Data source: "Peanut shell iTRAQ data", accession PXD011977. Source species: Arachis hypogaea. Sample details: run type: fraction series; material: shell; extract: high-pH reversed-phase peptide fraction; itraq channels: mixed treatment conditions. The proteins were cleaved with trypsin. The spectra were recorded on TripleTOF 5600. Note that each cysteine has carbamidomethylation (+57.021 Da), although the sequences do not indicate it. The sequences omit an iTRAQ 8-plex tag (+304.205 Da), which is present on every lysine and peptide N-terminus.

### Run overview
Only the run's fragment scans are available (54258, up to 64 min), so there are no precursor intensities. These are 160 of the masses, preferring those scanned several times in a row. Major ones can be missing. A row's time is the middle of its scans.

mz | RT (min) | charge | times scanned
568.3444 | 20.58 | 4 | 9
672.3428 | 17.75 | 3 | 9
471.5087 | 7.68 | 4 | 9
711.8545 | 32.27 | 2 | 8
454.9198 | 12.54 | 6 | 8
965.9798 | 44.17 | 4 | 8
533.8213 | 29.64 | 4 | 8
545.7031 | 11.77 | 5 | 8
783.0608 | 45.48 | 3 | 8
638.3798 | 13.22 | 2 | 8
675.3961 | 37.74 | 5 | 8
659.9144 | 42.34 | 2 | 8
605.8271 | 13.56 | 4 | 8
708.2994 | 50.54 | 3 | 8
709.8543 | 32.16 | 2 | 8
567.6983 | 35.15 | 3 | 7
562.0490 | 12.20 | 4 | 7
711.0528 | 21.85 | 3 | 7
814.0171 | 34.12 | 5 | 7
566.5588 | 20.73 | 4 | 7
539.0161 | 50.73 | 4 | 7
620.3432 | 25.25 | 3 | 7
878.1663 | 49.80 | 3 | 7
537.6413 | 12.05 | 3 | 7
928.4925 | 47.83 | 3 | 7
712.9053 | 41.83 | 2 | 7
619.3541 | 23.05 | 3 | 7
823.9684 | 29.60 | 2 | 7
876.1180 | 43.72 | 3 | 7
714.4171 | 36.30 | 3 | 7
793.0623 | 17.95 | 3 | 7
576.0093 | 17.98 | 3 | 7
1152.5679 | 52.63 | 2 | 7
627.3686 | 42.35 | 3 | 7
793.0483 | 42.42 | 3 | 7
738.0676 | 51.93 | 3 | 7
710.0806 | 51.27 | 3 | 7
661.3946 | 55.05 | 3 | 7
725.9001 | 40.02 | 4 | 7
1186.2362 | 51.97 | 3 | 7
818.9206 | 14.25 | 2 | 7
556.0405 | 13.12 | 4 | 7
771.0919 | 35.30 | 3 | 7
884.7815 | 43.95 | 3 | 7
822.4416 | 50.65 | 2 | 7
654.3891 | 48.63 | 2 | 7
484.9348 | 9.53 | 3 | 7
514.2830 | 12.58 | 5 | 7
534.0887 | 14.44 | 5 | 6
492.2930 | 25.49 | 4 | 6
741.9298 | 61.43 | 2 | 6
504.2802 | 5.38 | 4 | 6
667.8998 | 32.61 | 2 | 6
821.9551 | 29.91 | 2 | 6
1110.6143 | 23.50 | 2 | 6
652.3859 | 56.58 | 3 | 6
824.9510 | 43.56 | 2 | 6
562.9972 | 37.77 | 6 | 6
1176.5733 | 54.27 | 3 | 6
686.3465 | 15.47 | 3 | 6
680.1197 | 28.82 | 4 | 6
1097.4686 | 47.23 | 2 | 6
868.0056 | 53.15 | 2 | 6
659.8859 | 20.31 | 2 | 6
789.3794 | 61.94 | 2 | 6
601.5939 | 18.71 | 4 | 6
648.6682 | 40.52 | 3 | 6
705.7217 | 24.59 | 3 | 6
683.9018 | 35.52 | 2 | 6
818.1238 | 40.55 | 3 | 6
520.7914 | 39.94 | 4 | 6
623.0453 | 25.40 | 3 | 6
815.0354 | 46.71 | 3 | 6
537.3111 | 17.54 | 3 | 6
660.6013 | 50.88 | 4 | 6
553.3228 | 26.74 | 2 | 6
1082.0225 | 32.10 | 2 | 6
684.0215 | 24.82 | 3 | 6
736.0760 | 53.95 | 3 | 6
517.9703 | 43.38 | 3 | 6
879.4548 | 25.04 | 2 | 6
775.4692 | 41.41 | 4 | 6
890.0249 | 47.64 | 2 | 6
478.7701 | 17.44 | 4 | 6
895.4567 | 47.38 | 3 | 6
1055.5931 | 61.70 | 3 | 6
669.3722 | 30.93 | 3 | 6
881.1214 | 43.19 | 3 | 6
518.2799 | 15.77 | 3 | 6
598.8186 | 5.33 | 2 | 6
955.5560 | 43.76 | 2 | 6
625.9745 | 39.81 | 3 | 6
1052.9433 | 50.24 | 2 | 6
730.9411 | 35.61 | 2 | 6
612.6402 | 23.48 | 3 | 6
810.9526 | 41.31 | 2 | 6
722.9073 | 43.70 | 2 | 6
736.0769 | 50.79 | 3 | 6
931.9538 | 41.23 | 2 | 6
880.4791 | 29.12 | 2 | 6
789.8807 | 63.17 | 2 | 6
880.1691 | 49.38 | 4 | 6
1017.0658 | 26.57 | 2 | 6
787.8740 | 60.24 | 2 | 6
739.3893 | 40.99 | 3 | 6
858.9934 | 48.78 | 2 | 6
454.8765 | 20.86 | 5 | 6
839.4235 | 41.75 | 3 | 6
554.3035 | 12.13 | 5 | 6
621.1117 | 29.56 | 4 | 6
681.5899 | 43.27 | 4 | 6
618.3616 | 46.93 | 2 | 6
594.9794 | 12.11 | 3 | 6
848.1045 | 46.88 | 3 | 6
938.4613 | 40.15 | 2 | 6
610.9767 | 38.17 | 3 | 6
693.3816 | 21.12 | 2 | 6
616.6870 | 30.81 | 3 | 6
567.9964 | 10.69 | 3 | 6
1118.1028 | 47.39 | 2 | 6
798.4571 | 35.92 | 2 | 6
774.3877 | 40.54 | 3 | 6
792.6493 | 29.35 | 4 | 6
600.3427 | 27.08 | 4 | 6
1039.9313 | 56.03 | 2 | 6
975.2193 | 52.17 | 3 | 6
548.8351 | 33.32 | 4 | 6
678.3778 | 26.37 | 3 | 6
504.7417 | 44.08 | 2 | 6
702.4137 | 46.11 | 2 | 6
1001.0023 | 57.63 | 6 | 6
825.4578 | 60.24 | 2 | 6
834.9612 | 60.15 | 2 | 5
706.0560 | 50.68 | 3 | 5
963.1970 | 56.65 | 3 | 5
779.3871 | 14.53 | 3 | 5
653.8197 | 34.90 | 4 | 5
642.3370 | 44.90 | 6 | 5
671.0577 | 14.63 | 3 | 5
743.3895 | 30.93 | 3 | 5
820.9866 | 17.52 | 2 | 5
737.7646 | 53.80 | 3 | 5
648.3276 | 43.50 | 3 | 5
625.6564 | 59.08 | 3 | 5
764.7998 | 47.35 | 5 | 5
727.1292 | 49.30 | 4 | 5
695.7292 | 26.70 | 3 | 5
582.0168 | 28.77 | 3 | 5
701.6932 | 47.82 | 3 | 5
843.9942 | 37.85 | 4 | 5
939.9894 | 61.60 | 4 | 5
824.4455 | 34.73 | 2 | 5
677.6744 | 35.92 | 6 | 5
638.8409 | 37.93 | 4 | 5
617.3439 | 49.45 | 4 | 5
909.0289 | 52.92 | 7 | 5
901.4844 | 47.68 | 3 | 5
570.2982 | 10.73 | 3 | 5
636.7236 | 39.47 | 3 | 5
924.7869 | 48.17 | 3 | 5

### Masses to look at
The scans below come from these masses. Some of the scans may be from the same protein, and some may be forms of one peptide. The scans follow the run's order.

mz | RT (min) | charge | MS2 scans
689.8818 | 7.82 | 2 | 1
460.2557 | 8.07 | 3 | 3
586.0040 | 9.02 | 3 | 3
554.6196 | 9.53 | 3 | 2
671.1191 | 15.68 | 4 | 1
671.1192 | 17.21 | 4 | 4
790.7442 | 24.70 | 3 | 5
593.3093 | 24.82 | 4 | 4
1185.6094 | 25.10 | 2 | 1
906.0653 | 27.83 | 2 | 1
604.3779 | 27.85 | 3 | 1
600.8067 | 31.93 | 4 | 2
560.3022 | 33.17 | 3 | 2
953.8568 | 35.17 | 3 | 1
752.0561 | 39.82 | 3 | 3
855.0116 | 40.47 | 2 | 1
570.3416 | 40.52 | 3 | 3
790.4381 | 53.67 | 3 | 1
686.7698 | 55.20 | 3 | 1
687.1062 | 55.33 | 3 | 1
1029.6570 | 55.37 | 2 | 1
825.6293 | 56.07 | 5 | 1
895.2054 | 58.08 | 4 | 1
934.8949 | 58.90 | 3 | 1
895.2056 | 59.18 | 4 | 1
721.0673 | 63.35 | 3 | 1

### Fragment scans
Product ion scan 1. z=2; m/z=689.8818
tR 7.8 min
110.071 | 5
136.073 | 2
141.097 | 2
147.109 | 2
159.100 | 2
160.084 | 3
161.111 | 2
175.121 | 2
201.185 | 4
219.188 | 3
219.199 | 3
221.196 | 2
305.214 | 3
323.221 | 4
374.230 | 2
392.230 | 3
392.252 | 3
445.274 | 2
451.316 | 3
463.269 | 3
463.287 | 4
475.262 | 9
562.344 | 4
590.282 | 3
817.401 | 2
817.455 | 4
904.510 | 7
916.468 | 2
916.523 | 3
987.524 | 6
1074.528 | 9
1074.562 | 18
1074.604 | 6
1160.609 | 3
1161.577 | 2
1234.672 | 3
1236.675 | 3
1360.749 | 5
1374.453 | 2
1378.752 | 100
Fragment matches: 175.121: y1 +R, 475.262: y5, 590.282: y6 +D, 817.401: y8 +QV, 916.468: y9 +V, 987.524: y10 +A, 392.252: b1 +S, 463.287: b2 +A, 562.344: b3 +V, 904.510: b6 +QVD, 445.274: b2-H2O, 1378.752: parent, 305.214: intact tag
First choice: SAVQVDVSGGR
Match probability: 99%
Other possibilities: -

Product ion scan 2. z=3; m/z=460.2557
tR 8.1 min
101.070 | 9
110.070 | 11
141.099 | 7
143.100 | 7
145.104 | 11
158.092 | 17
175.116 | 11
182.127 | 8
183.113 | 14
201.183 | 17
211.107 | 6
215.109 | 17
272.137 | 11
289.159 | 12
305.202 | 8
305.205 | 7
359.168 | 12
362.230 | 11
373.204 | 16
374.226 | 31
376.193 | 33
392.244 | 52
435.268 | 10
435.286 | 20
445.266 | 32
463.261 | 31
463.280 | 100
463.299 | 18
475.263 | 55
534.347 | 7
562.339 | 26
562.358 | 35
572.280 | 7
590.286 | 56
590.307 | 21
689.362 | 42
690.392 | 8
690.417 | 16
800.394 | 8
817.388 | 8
The same neutral mass as scan 1, in a different charge state and at about the same time. Recurring here: that scan's b1, b2, b3, y1, y5 and y6.
Fragment matches: 175.116: y1 +R, 289.159: y3 +GG, 376.193: y4 +S, 475.263: y5 +V, 590.286: y6 +D, 689.362: y7 +V, 392.244: b1 +S, 463.280: b2 +A, 562.358: b3 +V, 690.417: b4 +Q, 158.092: y1-NH3, 272.137: y3-NH3, 359.168: y4-NH3, 572.280: y6-H2O, 800.394: y8-NH3, 445.266: b2-H2O, 435.286: a2, 534.347: a3, 101.070: imm Q
First choice: SAVQVDVSGGR
Match probability: 99%
Other possibilities: -

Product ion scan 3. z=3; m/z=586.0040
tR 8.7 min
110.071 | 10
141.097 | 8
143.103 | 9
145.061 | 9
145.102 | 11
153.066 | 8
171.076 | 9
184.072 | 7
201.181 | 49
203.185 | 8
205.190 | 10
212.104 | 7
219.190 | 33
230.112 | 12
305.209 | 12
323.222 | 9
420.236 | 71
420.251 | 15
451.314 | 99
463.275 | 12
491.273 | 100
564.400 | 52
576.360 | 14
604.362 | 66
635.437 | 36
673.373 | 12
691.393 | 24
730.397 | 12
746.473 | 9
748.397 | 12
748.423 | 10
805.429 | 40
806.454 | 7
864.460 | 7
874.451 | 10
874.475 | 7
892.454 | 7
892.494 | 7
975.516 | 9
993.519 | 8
Fragment matches: 451.314: y1 +K, 564.400: y2 +I, 635.437: y3 +A, 420.236: b1 +D, 491.273: b2 +A, 604.362: b3 +I, 691.393: b4 +S, 748.423: b5 +G, 805.429: b6 +G, 892.454: b7 +S, 993.519: b8 +T, 746.473: y4-NH3, 673.373: b4-H2O, 730.397: b5-H2O, 874.451: b7-H2O, 975.516: b8-H2O, 463.275: a2, 576.360: a3, 145.061: int. SG, 212.104: int. TQ-H2O, 230.112: int. TQ, 305.209: intact tag
First choice: DAISGGSTQAIK
Match probability: 99%
Other possibilities: -

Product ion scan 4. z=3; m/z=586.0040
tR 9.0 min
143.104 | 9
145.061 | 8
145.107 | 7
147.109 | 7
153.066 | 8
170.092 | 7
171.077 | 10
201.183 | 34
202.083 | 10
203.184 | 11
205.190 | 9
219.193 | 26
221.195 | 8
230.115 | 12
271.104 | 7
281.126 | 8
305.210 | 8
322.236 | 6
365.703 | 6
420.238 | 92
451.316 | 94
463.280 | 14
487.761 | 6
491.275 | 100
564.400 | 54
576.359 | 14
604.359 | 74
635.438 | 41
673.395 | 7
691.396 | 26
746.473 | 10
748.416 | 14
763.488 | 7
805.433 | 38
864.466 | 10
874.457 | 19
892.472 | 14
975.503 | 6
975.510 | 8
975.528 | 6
The same precursor as scan 3 and at about the same time. The peaks in common include scan 3's b3, b4, b5, b6, b7, y1, y2 and y3.
Fragment matches: 451.316: y1 +K, 564.400: y2 +I, 635.438: y3 +A, 763.488: y4 +Q, 420.238: b1 +D, 491.275: b2 +A, 604.359: b3 +I, 691.396: b4 +S, 748.416: b5 +G, 805.433: b6 +G, 892.472: b7 +S, 746.473: y4-NH3, 874.457: b7-H2O, 975.503: b8-H2O, 463.280: a2, 576.359: a3, 864.466: a7, 145.061: int. SG, 202.083: int. SGG, 230.115: int. TQ, 305.210: intact tag
First choice: DAISGGSTQAIK
Match probability: 99%
Other possibilities: -

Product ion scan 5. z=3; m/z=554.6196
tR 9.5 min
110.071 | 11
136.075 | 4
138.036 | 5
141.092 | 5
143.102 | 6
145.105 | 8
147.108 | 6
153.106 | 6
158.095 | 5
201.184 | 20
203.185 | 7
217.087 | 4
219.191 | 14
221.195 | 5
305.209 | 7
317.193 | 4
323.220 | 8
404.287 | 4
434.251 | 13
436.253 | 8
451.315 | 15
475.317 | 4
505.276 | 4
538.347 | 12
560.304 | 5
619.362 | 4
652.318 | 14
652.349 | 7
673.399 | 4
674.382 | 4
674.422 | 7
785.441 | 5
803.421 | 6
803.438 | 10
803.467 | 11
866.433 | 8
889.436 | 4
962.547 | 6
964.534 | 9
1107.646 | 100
Fragment matches: 451.315: y1 +K, 538.347: y2 +S, 436.253: b1 +M, 652.318: b3 +SE, 866.433: b5 +VD, 505.276: b2-H2O, 305.209: intact tag
First choice: MSEVDEESK
Match probability: 99%
Other possibilities: -

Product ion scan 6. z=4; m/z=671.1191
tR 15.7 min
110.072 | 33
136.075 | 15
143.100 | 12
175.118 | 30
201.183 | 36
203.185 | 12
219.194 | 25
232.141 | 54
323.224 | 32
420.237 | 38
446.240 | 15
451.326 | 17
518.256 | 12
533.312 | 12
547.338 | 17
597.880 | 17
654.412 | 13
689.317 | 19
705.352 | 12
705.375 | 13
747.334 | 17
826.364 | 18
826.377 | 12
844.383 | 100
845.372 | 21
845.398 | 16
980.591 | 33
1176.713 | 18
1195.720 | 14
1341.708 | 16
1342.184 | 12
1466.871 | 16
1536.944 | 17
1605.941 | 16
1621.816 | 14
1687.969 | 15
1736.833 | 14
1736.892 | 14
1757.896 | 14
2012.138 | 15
Fragment matches: 175.118: y1 +R, 518.256: y4 +EVD, 747.334: y6 +ND, 844.383: y7 +P, 980.591: b3 +KQD, 547.338: b4++ +I, 597.880: b5++ +T, 654.412: b6++ +I, 1536.944: b9 +TGA, 826.364: y7-H2O, 1176.713: b5-H2O, 1605.941: b10-H2O
First choice: KQDITITGASTLPNDEVDR
Match probability: 99%
Other possibilities: -

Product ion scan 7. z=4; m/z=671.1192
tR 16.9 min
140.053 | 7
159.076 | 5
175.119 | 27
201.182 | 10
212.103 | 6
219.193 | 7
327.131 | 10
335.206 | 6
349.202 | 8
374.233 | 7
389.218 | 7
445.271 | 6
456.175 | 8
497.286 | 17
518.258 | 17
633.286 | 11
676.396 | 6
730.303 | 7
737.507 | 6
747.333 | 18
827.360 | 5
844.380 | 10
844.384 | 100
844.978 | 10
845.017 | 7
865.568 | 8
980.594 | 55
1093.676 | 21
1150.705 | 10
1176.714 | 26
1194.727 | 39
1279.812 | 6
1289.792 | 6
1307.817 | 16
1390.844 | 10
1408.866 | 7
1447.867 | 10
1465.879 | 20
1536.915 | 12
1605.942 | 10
Same precursor as scan 6. The peaks in common include that scan's b3, b9, y1, y4, y6 and y7.
Fragment matches: 175.119: y1 +R, 389.218: y3 +VD, 518.258: y4 +E, 633.286: y5 +D, 747.333: y6 +N, 844.380: y7 +P, 737.507: b1 +K, 865.568: b2 +Q, 980.594: b3 +D, 1093.676: b4 +I, 1194.727: b5 +T, 1307.817: b6 +I, 1408.866: b7 +T, 1465.879: b8 +G, 1536.915: b9 +A, 730.303: y6-NH3, 827.360: y7-NH3, 1176.714: b5-H2O, 1289.792: b6-H2O, 1390.844: b7-H2O, 1447.867: b8-H2O, 1605.942: b10-H2O, 1279.812: a6, 159.076: int. TG, 212.103: int. PN, 327.131: int. PND, 456.175: int. PNDE
First choice: KQDITITGASTLPNDEVDR
Match probability: 99%
Other possibilities: -

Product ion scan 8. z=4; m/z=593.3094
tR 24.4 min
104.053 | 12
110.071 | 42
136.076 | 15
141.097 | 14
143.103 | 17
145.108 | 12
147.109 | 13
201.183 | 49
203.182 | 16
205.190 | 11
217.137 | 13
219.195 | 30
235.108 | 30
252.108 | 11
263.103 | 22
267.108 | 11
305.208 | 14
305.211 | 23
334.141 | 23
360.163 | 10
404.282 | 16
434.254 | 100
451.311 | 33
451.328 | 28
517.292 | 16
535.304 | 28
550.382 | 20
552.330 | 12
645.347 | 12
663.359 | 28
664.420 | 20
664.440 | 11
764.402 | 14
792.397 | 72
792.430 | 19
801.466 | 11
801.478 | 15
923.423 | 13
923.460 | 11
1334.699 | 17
Fragment matches: 451.311: y1 +K, 550.382: y2 +V, 664.420: y3 +N, 801.478: y4 +H, 1334.699: y9, 434.254: b1 +E, 535.304: b2 +T, 663.359: b3 +Q, 792.397: b4 +E, 923.460: b5 +M, 517.292: b2-H2O, 645.347: b3-H2O, 764.402: a4, 235.108: int. DF-CO, 252.108: int. HN, 263.103: int. DF, 267.108: int. EH, 334.141: int. DFA, 104.053: imm M, 110.071: imm H, 305.211: intact tag
First choice: ETQEMIDFAAEHNVK
Match probability: 99%
Other possibilities: -

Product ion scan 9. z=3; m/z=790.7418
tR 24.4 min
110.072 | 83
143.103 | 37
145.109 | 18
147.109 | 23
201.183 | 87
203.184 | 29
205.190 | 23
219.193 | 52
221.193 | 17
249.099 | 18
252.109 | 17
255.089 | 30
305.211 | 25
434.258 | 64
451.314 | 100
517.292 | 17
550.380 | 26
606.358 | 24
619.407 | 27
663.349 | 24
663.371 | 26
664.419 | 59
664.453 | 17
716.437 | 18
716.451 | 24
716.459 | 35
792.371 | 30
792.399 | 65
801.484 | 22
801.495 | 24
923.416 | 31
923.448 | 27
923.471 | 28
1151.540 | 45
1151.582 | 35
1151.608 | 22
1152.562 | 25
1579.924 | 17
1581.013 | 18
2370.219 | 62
The same neutral mass as scan 8, at another charge and at about the same time. Recurring here: that scan's b1, b3, b4, b5, y1, y2, y3 and y4.
Fragment matches: 451.314: y1 +K, 550.380: y2 +V, 664.419: y3 +N, 801.484: y4 +H, 434.258: b1 +E, 663.371: b3 +TQ, 792.399: b4 +E, 923.448: b5 +M, 1151.540: b7 +ID, 517.292: b2-H2O, 2370.219: parent, 110.072: imm H, 305.211: intact tag
First choice: ETQEMIDFAAEHNVK
Match probability: 99%
Other possibilities: -

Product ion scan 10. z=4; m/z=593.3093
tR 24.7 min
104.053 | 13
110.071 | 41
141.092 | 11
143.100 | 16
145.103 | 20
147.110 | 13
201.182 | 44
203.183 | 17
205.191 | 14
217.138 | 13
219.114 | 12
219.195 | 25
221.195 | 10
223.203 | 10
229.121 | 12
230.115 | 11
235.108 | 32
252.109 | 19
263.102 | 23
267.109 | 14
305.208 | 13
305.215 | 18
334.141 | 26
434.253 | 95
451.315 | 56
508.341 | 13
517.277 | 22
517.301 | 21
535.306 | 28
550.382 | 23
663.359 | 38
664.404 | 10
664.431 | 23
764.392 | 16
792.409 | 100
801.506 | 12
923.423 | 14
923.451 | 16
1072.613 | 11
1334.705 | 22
The same precursor as scan 8 and at about the same time. The peaks in common include scan 8's b2, b3, b4, b5, y1, y2, y3 and y9.
Fragment matches: 451.315: y1 +K, 550.382: y2 +V, 664.431: y3 +N, 1072.613: y7, 1334.705: y9 +DF, 434.253: b1 +E, 535.306: b2 +T, 663.359: b3 +Q, 792.409: b4 +E, 923.451: b5 +M, 517.301: b2-H2O, 219.114: int. FA, 229.121: int. ID, 230.115: int. TQ, 235.108: int. DF-CO, 252.109: int. HN, 263.102: int. DF, 267.109: int. EH, 334.141: int. DFA, 104.053: imm M, 110.071: imm H, 305.215: intact tag
First choice: ETQEMIDFAAEHNVK
Match probability: 99%
Other possibilities: -

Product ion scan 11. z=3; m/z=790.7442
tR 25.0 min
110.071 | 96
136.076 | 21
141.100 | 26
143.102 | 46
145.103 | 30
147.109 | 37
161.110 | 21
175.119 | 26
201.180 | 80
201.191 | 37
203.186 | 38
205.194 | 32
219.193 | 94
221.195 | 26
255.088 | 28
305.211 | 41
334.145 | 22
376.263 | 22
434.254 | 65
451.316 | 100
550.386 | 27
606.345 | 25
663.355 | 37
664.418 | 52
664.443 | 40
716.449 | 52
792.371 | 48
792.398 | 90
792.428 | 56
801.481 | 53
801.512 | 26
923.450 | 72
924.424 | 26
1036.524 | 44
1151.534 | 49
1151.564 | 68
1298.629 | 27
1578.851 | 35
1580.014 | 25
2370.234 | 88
The same neutral mass as scan 8, in a different charge state. Shared peaks include scan 8's b1, b3, b4, b5, y1, y2, y3 and y4.
Fragment matches: 451.316: y1 +K, 550.386: y2 +V, 664.418: y3 +N, 801.481: y4 +H, 1578.851: y11, 434.254: b1 +E, 663.355: b3 +TQ, 792.398: b4 +E, 923.450: b5 +M, 1036.524: b6 +I, 1151.564: b7 +D, 1298.629: b8 +F, 110.071: imm H, 305.211: intact tag
First choice: ETQEMIDFAAEHNVK
Match probability: 99%
Other possibilities: -

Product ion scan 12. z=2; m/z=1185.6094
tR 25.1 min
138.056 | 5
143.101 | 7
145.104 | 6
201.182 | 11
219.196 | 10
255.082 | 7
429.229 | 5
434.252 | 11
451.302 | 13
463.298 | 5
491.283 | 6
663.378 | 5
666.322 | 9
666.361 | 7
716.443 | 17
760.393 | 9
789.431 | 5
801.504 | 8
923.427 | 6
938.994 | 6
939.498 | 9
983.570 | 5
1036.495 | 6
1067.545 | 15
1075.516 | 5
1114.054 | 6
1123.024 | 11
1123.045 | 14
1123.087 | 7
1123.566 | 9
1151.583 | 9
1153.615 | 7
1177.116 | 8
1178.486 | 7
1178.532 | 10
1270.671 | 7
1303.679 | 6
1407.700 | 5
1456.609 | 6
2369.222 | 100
Fragment matches: 801.504: y4, 434.252: b1 +E, 923.427: b5, 983.570: y6-H2O, 1177.116: parent-NH3++
First choice: ETQEMIDFAAEHNVK
Match probability: 60%
Other possibilities: -

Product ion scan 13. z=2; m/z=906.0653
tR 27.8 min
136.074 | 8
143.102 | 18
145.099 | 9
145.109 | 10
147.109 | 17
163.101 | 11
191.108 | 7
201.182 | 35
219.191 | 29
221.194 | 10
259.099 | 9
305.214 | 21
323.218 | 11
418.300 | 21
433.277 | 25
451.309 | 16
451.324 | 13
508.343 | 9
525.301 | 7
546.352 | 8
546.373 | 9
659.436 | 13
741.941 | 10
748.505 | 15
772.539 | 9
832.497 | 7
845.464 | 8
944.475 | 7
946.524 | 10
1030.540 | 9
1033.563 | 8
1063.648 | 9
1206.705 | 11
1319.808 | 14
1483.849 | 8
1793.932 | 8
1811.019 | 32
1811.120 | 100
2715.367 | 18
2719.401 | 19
Fragment matches: 451.324: y1 +K, 748.505: y4 +PSI, 433.277: b1 +Q, 546.352: b2 +I, 659.436: b3 +L, 772.539: b4 +L, 1063.648: b6 +QY, 136.074: imm Y, 305.214: intact tag
First choice: QILLQYPSIK
Match probability: 90%
Other possibilities: -

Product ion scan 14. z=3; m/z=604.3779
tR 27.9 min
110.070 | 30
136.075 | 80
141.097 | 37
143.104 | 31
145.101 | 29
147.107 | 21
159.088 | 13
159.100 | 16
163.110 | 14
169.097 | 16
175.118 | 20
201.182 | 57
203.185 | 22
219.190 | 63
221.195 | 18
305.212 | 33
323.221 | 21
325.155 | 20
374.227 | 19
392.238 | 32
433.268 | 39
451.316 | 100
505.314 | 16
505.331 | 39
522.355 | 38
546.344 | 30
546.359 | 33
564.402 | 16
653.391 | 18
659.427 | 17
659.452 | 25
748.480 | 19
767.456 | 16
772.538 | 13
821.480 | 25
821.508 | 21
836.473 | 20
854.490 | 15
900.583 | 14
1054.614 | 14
The same neutral mass as scan 13, in a different charge state and at about the same time. The peaks in common include scan 13's b1, b2, b3, b4 and y1.
Fragment matches: 451.316: y1 +K, 564.402: y2 +I, 748.480: y4 +PS, 433.268: b1 +Q, 546.359: b2 +I, 659.427: b3 +L, 772.538: b4 +L, 900.583: b5 +Q, 136.075: imm Y, 305.212: intact tag
First choice: QILLQYPSIK
Match probability: 99%
Other possibilities: -

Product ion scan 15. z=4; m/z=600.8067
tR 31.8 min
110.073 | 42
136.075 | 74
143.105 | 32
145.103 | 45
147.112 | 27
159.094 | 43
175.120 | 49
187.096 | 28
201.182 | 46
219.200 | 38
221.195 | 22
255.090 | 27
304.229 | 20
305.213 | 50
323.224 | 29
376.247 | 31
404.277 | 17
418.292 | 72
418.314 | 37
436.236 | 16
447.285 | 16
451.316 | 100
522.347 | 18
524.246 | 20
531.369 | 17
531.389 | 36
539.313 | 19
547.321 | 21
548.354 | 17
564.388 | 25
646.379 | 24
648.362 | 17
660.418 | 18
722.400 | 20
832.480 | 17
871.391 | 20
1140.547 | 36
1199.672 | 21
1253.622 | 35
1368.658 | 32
Fragment matches: 175.120: y1 +R, 524.246: y4 +YAD, 1140.547: y9, 1253.622: y10 +L, 1368.658: y11 +D, 418.292: b1 +I, 531.389: b2 +I, 660.418: b3 +E, 832.480: b5 +GD, 136.075: imm Y, 305.213: intact tag
First choice: IIEGDAEDLPFRTDYADR
Match probability: 99%
Other possibilities: -

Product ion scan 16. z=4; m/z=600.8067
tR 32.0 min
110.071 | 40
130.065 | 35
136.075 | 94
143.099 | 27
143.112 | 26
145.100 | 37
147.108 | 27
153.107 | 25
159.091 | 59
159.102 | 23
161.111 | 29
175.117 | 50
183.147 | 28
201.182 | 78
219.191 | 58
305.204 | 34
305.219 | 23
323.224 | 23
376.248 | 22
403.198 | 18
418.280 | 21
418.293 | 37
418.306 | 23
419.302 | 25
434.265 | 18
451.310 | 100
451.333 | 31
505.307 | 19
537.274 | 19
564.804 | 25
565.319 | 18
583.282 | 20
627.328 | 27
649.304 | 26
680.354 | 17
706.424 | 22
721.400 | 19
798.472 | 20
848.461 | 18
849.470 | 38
Fragment matches: 175.117: y1 +R, 627.328: y10++, 418.293: b1 +I, 136.075: imm Y
First choice: IIEGDAEDLPFRTDYADR
Match probability: 60%
Other possibilities: -

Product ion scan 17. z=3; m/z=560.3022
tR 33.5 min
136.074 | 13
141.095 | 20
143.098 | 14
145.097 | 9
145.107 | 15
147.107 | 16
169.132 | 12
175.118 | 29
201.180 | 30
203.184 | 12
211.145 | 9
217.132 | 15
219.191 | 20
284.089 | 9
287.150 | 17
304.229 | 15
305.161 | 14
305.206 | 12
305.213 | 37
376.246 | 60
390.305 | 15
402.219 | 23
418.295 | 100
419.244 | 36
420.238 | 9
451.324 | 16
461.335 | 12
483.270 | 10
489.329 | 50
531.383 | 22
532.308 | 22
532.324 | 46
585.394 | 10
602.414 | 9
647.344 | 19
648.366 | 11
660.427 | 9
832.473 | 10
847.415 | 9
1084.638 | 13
Compared with scan 15, the neutral mass is about 721.31 Da lighter. The peaks in common include scan 15's b1, b2, b3, b5 and y1. Shifted by that mass: scan 15's y9 to 419.244 (y3 here), y11 to 647.344 (y5 here).
Fragment matches: 175.118: y1 +R, 419.244: y3 +PF, 532.324: y4 +L, 647.344: y5 +D, 847.415: y7 +AE, 418.295: b1 +I, 531.383: b2 +I, 660.427: b3 +E, 832.473: b5 +GD, 305.161: y2-NH3, 402.219: y3-NH3, 390.305: a1, 211.145: int. LP, 305.213: intact tag
First choice: IIEGDAEDLPFR
Match probability: 99%
Other possibilities: -

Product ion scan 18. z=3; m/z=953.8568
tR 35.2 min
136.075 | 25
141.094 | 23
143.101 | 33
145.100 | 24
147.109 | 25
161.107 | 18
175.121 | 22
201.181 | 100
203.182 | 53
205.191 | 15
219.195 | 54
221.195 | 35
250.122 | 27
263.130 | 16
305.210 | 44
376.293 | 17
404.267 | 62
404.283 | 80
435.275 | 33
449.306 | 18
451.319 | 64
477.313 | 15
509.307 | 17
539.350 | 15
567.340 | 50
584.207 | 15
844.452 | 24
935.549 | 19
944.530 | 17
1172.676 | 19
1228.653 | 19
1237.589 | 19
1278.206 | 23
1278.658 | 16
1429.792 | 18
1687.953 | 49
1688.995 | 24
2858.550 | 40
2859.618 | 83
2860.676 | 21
Fragment matches: 451.319: y1 +K, 1687.953: y12, 1228.653: y18++, 404.283: b1 +V, 567.340: b2 +Y, 944.530: b5 +LTY, 1429.792: b9, 376.293: a1, 539.350: a2, 136.075: imm Y, 305.210: intact tag
First choice: VYLTYLN[Deamidated]TRPPSWEQAAIK
Match probability: 35%
Other possibilities: -

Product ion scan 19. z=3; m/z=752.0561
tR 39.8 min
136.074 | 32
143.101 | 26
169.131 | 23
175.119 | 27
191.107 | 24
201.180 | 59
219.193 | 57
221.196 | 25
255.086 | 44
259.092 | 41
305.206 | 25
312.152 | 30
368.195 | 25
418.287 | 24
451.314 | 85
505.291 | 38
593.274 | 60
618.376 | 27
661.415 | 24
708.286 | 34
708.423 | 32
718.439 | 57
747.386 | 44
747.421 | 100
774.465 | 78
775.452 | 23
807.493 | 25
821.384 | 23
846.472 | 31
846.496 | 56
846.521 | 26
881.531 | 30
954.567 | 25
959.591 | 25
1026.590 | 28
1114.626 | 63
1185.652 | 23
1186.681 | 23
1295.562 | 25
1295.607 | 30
Fragment matches: 175.119: y1 +R, 593.274: y5, 708.286: y6 +N[Deamidated], 821.384: y7 +I, 1295.607: y11, 505.291: b2 +AE, 618.376: b3 +I, 747.421: b4 +E, 846.496: b5 +V, 959.591: b6 +I, 136.074: imm Y
First choice: AEIEVIPVDYIN[Deamidated]TAMDR
Match probability: 98%
Other possibilities: -

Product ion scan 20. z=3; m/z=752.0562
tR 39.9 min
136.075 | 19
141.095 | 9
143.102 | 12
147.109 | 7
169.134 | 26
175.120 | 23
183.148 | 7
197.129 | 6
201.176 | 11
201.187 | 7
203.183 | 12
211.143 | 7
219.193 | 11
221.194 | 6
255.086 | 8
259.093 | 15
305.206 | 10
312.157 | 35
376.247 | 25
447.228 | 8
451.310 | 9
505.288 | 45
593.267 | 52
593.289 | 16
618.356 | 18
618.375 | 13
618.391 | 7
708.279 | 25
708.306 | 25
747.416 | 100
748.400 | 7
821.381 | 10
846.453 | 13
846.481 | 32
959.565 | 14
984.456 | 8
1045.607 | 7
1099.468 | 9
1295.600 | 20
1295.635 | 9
The same precursor as scan 19 and at about the same time. Recurring here: scan 19's b2, b3, b4, b5, y1, y5, y7 and y11.
Fragment matches: 175.120: y1 +R, 593.267: y5, 708.306: y6 +N[Deamidated], 821.381: y7 +I, 984.456: y8 +Y, 1099.468: y9 +D, 1295.600: y11 +PV, 376.247: b1 +A, 505.288: b2 +E, 618.375: b3 +I, 747.416: b4 +E, 846.481: b5 +V, 959.565: b6 +I, 169.134: int. PV-CO, 183.148: int. IP-CO, 197.129: int. PV, 211.143: int. IP, 312.157: int. PVD, 136.075: imm Y
First choice: AEIEVIPVDYIN[Deamidated]TAMDR
Match probability: 99%
Other possibilities: -

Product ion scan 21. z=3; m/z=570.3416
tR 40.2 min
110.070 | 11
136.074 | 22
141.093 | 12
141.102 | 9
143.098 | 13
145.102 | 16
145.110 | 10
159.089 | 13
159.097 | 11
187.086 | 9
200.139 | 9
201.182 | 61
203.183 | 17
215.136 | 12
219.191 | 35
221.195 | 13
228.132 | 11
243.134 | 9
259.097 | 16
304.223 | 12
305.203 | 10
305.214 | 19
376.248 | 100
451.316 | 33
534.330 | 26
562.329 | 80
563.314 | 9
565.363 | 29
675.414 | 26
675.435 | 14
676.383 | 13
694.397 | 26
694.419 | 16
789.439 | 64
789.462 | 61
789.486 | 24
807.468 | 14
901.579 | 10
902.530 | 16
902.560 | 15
Fragment matches: 451.316: y1 +K, 565.363: y2 +N, 694.397: y3 +E, 376.248: b1 +A, 562.329: b2 +W, 675.414: b3 +L, 789.462: b4 +N, 902.530: b5 +L, 676.383: y3-H2O, 789.486: y4-H2O, 902.560: y5-H2O, 534.330: a2, 200.139: int. LN-CO, 228.132: int. LN, 243.134: int. LE, 305.214: intact tag
First choice: AWLNLLENK
Match probability: 99%
Other possibilities: -

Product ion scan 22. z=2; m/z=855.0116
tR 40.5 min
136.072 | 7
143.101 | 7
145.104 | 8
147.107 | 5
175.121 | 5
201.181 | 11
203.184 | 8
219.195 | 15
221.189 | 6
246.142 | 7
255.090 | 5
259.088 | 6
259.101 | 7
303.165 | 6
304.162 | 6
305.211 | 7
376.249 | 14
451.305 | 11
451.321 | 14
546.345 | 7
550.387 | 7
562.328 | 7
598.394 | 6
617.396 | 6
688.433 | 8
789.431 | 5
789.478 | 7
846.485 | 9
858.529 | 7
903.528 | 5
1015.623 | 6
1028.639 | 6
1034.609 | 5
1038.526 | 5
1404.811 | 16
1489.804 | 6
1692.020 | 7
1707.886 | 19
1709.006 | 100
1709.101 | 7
The same neutral mass as scan 21, in a different charge state and at about the same time. Recurring here: scan 21's b1, b2 and y1.
Fragment matches: 451.321: y1 +K, 1034.609: y6, 376.249: b1 +A, 562.328: b2 +W, 1015.623: b6, 789.478: y4-H2O, 305.211: intact tag
First choice: AWLNLLENK
Match probability: 99%
Other possibilities: -

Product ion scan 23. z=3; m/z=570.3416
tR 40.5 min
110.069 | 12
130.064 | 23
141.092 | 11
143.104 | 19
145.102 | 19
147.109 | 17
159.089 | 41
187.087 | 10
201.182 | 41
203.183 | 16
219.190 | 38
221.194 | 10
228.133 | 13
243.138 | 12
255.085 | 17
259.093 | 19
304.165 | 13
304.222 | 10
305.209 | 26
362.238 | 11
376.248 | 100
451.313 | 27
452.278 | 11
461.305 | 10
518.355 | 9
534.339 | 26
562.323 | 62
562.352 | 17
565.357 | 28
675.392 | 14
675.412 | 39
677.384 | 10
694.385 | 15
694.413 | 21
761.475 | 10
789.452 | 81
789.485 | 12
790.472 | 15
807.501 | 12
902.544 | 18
Same precursor as scan 21 and at about the same time. The peaks in common include that scan's b1, b2, b3, b4, b5, y1, y2 and y3.
Fragment matches: 451.313: y1 +K, 565.357: y2 +N, 694.413: y3 +E, 807.501: y4 +L, 376.248: b1 +A, 562.323: b2 +W, 675.412: b3 +L, 789.452: b4 +N, 902.544: b5 +L, 677.384: y3-NH3, 789.485: y4-H2O, 790.472: y4-NH3, 452.278: y5-NH3++, 534.339: a2, 228.133: int. LN, 159.089: imm W, 305.209: intact tag
First choice: AWLNLLENK
Match probability: 99%
Other possibilities: -

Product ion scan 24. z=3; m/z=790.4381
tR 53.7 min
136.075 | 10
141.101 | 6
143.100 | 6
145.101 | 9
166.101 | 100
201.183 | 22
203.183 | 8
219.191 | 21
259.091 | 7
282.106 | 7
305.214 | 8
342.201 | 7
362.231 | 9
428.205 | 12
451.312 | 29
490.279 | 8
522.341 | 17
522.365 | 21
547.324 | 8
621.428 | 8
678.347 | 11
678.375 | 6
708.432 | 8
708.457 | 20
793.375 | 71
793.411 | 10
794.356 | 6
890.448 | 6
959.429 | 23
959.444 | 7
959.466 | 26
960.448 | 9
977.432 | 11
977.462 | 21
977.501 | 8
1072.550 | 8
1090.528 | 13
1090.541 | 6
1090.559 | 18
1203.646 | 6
Fragment matches: 451.312: y1 +K, 522.365: y2 +A, 621.428: y3 +V, 708.457: y4 +S, 362.231: b1 +G, 547.324: b4 +GAG, 678.347: b5 +M, 793.375: b6 +D, 890.448: b7 +P, 977.462: b8 +S, 1090.559: b9 +I, 1203.646: b10 +I, 959.466: b8-H2O, 1072.550: b9-H2O, 305.214: intact tag
First choice: GGAGMDPSIILDMVSVAK
Match probability: 99%
Other possibilities: -

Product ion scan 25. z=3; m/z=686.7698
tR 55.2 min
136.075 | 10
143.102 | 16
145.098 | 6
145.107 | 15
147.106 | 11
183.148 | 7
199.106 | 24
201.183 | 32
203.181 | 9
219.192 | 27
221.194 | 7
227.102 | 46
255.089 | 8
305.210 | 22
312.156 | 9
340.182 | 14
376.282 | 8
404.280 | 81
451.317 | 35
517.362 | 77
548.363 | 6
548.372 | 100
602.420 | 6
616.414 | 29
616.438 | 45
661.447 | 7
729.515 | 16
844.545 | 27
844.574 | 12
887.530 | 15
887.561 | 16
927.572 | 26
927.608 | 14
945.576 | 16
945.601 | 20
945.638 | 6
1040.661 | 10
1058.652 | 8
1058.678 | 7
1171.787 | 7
Fragment matches: 451.317: y1 +K, 548.372: y2 +P, 661.447: y3 +I, 887.561: y5 +PE, 404.280: b1 +V, 517.362: b2 +I, 616.438: b3 +V, 729.515: b4 +L, 844.545: b5 +D, 945.601: b6 +T, 1058.678: b7 +L, 548.363: y7-H2O++, 927.572: b6-H2O, 1040.661: b7-H2O, 376.282: a1, 227.102: int. PE, 305.210: intact tag
First choice: VIVLDTLLPEIPK
Match probability: 99%
Other possibilities: -

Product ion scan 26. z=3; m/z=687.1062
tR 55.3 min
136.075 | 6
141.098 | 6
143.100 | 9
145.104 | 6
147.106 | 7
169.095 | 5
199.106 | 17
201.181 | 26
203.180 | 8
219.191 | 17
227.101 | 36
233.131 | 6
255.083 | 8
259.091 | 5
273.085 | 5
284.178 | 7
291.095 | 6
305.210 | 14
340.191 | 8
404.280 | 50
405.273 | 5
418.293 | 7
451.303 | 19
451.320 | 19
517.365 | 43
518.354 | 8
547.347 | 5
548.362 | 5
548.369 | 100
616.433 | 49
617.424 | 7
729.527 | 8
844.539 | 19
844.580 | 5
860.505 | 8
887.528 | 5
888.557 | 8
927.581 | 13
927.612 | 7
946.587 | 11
Fragment matches: 451.320: y1 +K, 548.369: y2 +P, 404.280: b1 +V, 517.365: b2 +I, 616.433: b3 +V, 729.527: b4 +L, 844.539: b5 +D, 548.362: y7-H2O++, 927.581: b6-H2O, 199.106: int. PE-CO, 227.101: int. PE, 305.210: intact tag
First choice: VIVLDTLLPEIPK with an M+1 precursor
Match probability: 99%
Other possibilities: -

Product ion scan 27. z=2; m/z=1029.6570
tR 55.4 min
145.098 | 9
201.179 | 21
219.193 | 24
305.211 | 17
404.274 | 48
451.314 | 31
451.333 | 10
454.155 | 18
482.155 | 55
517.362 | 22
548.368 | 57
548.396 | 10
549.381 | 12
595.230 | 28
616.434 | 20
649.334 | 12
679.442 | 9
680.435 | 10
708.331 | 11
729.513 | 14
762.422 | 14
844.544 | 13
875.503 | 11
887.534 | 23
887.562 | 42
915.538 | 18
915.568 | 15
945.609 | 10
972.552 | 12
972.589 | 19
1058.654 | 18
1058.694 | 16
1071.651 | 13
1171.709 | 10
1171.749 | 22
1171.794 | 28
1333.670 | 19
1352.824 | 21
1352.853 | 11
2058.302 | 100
Same neutral mass as scan 25, at another charge and at about the same time. Shared peaks include that scan's b3, b4, b5, b6, b7, y1, y2 and y5.
Fragment matches: 451.314: y1 +K, 548.368: y2 +P, 887.562: y5 +PEI, 404.274: b1 +V, 517.362: b2 +I, 616.434: b3 +V, 729.513: b4 +L, 844.544: b5 +D, 945.609: b6 +T, 1058.694: b7 +L, 1171.749: b8 +L, 2058.302: parent, 305.211: intact tag
First choice: VIVLDTLLPEIPK
Match probability: 99%
Other possibilities: -

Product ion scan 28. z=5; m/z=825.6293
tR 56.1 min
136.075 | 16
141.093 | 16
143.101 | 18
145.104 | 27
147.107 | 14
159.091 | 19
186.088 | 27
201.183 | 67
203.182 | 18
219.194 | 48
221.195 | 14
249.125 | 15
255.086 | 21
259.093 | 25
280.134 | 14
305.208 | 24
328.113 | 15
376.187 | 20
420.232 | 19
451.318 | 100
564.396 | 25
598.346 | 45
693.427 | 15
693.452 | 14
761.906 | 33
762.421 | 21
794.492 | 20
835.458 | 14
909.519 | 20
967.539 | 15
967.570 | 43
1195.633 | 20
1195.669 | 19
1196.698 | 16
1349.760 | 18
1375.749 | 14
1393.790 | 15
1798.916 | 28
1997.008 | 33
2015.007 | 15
Fragment matches: 451.318: y1 +K, 564.396: y2 +L, 693.452: y3 +E, 794.492: y4 +T, 420.232: b1 +D, 967.570: b3 +KD, 1195.669: b5 +VE, 598.346: b5++, 1393.790: b7 +PT, 761.906: b8++ +E, 835.458: b9++ +F, 1798.916: b10 +E, 2015.007: b12 +ES, 1375.749: b7-H2O, 1997.008: b12-H2O, 186.088: int. GQ, 259.093: int. EE, 376.187: int. LFD
First choice: DKDVEPTEFEESIGQALFDLENTNTELK
Match probability: 90%
Other possibilities: -

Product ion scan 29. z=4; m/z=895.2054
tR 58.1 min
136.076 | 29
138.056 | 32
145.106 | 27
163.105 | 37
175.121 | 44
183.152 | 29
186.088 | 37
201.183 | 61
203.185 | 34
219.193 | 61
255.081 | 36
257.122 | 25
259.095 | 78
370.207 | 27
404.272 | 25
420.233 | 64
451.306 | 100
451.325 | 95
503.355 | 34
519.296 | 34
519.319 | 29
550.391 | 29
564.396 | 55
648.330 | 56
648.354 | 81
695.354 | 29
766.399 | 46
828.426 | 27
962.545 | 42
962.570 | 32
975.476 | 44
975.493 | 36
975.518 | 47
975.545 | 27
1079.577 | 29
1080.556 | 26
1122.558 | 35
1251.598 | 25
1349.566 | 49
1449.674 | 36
Fragment matches: 451.325: y1 +K, 564.396: y2 +L, 420.233: b1 +D, 648.354: b3 +VE, 975.493: b6 +PTE, 1122.558: b7 +F, 1251.598: b8 +E, 828.426: b5-H2O, 1449.674: b10-H2O, 257.122: int. GQA, 370.207: int. IGQA
First choice: DVEPTEFEESIGQALFDLENTNTELK with an M+1 precursor
Match probability: 65%
Other possibilities: DVEPTEFEESIGQALFDLEN[Deamidated]TNTELK, probability 15%; DVEPTEFEESIGQALFDLENTN[Deamidated]TELK, probability 10%

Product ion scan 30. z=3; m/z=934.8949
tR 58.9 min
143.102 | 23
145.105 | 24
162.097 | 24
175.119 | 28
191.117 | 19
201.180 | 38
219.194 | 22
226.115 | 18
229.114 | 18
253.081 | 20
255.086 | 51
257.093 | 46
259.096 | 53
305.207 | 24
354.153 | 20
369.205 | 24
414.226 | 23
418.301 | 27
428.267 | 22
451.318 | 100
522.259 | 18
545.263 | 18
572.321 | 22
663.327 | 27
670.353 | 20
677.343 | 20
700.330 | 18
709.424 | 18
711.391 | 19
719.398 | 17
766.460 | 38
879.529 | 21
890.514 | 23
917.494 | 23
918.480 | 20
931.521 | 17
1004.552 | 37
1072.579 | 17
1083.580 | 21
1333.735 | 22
Fragment matches: no assignments
First choice: no confident match

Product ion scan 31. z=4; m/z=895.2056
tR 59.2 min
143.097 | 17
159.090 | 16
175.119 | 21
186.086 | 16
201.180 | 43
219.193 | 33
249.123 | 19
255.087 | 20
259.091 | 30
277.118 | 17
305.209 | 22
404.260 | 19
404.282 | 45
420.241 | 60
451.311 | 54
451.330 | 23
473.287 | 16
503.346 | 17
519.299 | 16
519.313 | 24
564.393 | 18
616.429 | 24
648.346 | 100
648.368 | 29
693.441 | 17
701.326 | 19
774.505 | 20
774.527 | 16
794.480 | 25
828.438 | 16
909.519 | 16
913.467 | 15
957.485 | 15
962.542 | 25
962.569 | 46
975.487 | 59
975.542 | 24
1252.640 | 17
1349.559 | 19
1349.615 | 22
Against scan 28, this peptide measures about 546.32 Da lighter. Recurring here: that scan's b1, y1, y2, y3 and y4.
Fragment matches: 451.311: y1 +K, 564.393: y2 +L, 693.441: y3 +E, 794.480: y4 +T, 909.519: y5 +N[Deamidated], 420.241: b1 +D, 519.313: b2 +V, 648.346: b3 +E, 975.487: b6 +PTE, 828.438: b5-H2O, 957.485: b6-H2O, 305.209: intact tag
First choice: DVEPTEFEESIGQALFDLENTN[Deamidated]TELK
Match probability: 55%
Other possibilities: DVEPTEFEESIGQALFDLENTNTELK with an M+1 precursor, probability 30%

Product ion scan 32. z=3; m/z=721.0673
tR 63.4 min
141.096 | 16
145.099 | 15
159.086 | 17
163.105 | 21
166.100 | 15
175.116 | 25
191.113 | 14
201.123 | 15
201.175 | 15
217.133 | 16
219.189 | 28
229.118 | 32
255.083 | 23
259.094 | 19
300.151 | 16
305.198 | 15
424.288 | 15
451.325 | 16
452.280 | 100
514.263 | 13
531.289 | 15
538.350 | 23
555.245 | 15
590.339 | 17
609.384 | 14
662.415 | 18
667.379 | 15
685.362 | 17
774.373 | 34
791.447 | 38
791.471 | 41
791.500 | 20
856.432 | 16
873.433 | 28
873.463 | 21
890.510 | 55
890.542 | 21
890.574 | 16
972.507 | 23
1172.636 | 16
Fragment matches: 175.116: y1 +R, 531.289: y5, 774.373: y7 +NE, 873.433: y8 +V, 972.507: y9 +V, 452.280: b1 +F, 662.415: b3 +PL, 791.471: b4 +E, 514.263: y5-NH3, 424.288: a1
First choice: FPLEVVEAVVNEVGAER
Match probability: 99%
Other possibilities: -

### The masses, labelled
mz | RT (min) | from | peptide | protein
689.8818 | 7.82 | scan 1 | SAVQVDVSGGR | 40S ribosomal protein S7 (A0A445D2N6)
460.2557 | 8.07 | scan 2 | SAVQVDVSGGR | 40S ribosomal protein S7 (A0A445D2N6)
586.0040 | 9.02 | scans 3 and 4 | DAISGGSTQAIK | Uncharacterized protein (A0A444ZC42)
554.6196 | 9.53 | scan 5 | MSEVDEESK | Uncharacterized protein (A0A444ZC42)
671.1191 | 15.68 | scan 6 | KQDITITGASTLPNDEVDR | Uncharacterized protein (A0A444ZC42)
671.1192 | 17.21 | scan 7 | KQDITITGASTLPNDEVDR | Uncharacterized protein (A0A444ZC42)
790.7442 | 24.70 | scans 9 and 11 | ETQEMIDFAAEHNVK | mannitol dehydrogenase (A0A444WW01)
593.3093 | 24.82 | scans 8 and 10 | ETQEMIDFAAEHNVK | mannitol dehydrogenase (A0A444WW01)
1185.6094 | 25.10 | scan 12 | ETQEMIDFAAEHNVK (uncertain) | mannitol dehydrogenase (A0A444WW01), if the peptide is right
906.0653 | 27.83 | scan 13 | QILLQYPSIK | O-methyltransferase domain-containing protein (A0A444XAY6)
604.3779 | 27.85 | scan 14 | QILLQYPSIK | O-methyltransferase domain-containing protein (A0A444XAY6)
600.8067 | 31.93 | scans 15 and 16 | IIEGDAEDLPFRTDYADR | mpbqmt-2
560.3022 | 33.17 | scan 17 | IIEGDAEDLPFR | mpbqmt-2
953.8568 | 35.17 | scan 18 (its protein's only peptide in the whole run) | VYLTYLN[Deamidated]TRPPSWEQAAIK (only a guess) | allantoinase (A0A445BBF5), if the peptide is right (rests on one peptide)
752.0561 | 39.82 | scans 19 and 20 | AEIEVIPVDYIN[Deamidated]TAMDR | mannitol dehydrogenase (A0A444WW01)
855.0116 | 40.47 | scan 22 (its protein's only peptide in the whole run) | AWLNLLENK | Plasma membrane ATPase (A0A445DHT1) (rests on one peptide)
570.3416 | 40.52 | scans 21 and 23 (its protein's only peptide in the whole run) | AWLNLLENK | Plasma membrane ATPase (A0A445DHT1) (rests on one peptide)
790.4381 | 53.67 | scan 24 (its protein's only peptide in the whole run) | GGAGMDPSIILDMVSVAK | Ribosomal RNA-processing protein 42 (A0A445B0Y8) (rests on one peptide)
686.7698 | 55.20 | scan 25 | VIVLDTLLPEIPK | a variant or close relative of O-methyltransferase domain-containing protein (A0A444XAY6)
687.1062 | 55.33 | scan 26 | VIVLDTLLPEIPK with an M+1 precursor | a variant or close relative of O-methyltransferase domain-containing protein (A0A444XAY6)
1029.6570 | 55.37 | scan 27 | VIVLDTLLPEIPK | a variant or close relative of O-methyltransferase domain-containing protein (A0A444XAY6)
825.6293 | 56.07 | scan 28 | DKDVEPTEFEESIGQALFDLENTNTELK | 40S ribosomal protein S7 (A0A445D2N6)
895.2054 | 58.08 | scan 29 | DVEPTEFEESIGQALFDLENTNTELK with an M+1 precursor (uncertain) | 40S ribosomal protein S7 (A0A445D2N6)
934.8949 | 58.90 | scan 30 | not assigned | -
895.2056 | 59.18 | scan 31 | DVEPTEFEESIGQALFDLENTN[Deamidated]TELK (uncertain) | 40S ribosomal protein S7 (A0A445D2N6), if the peptide is right
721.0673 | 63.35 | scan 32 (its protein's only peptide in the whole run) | FPLEVVEAVVNEVGAER | NADH:flavin oxidoreductase/NADH oxidase N-terminal domain-containing protein (A0A444Z7N4) (rests on one peptide)

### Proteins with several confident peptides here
- Scans 1, 2, 28 and 29: 3 peptides of 40S ribosomal protein S7 (Ahy_A05g023014, A0A445D2N6). These scans cover residues 11-38 and 48-58 of its 191 residues. Scan 31 may belong here too.
- Scans 3, 4, 5, 6 and 7: 3 peptides of Uncharacterized protein (Ahy_B04g069270, A0A444ZC42). These scans cover residues 144-152, 558-576 and 636-647 of its 842 residues.
- Scans 8, 9, 10, 11, 19 and 20: 2 peptides of mannitol dehydrogenase (Ahy_Scaffold1g107482, A0A444WW01). These scans cover residues 308-339 of its 361 residues. Scan 12 may belong here too.
- Scans 13, 14, 25, 26 and 27: 2 peptides of O-methyltransferase domain-containing protein (Ahy_B10g106469, A0A444XAY6) or of its close relatives.
- Scans 15 and 17: 2 peptides of 2-methyl-6-phytylbenzoquinone methyltranferase 2 (mpbqmt-2, G3F837). These scans cover residues 175-192 of its 351 residues. Scan 16 may belong here too.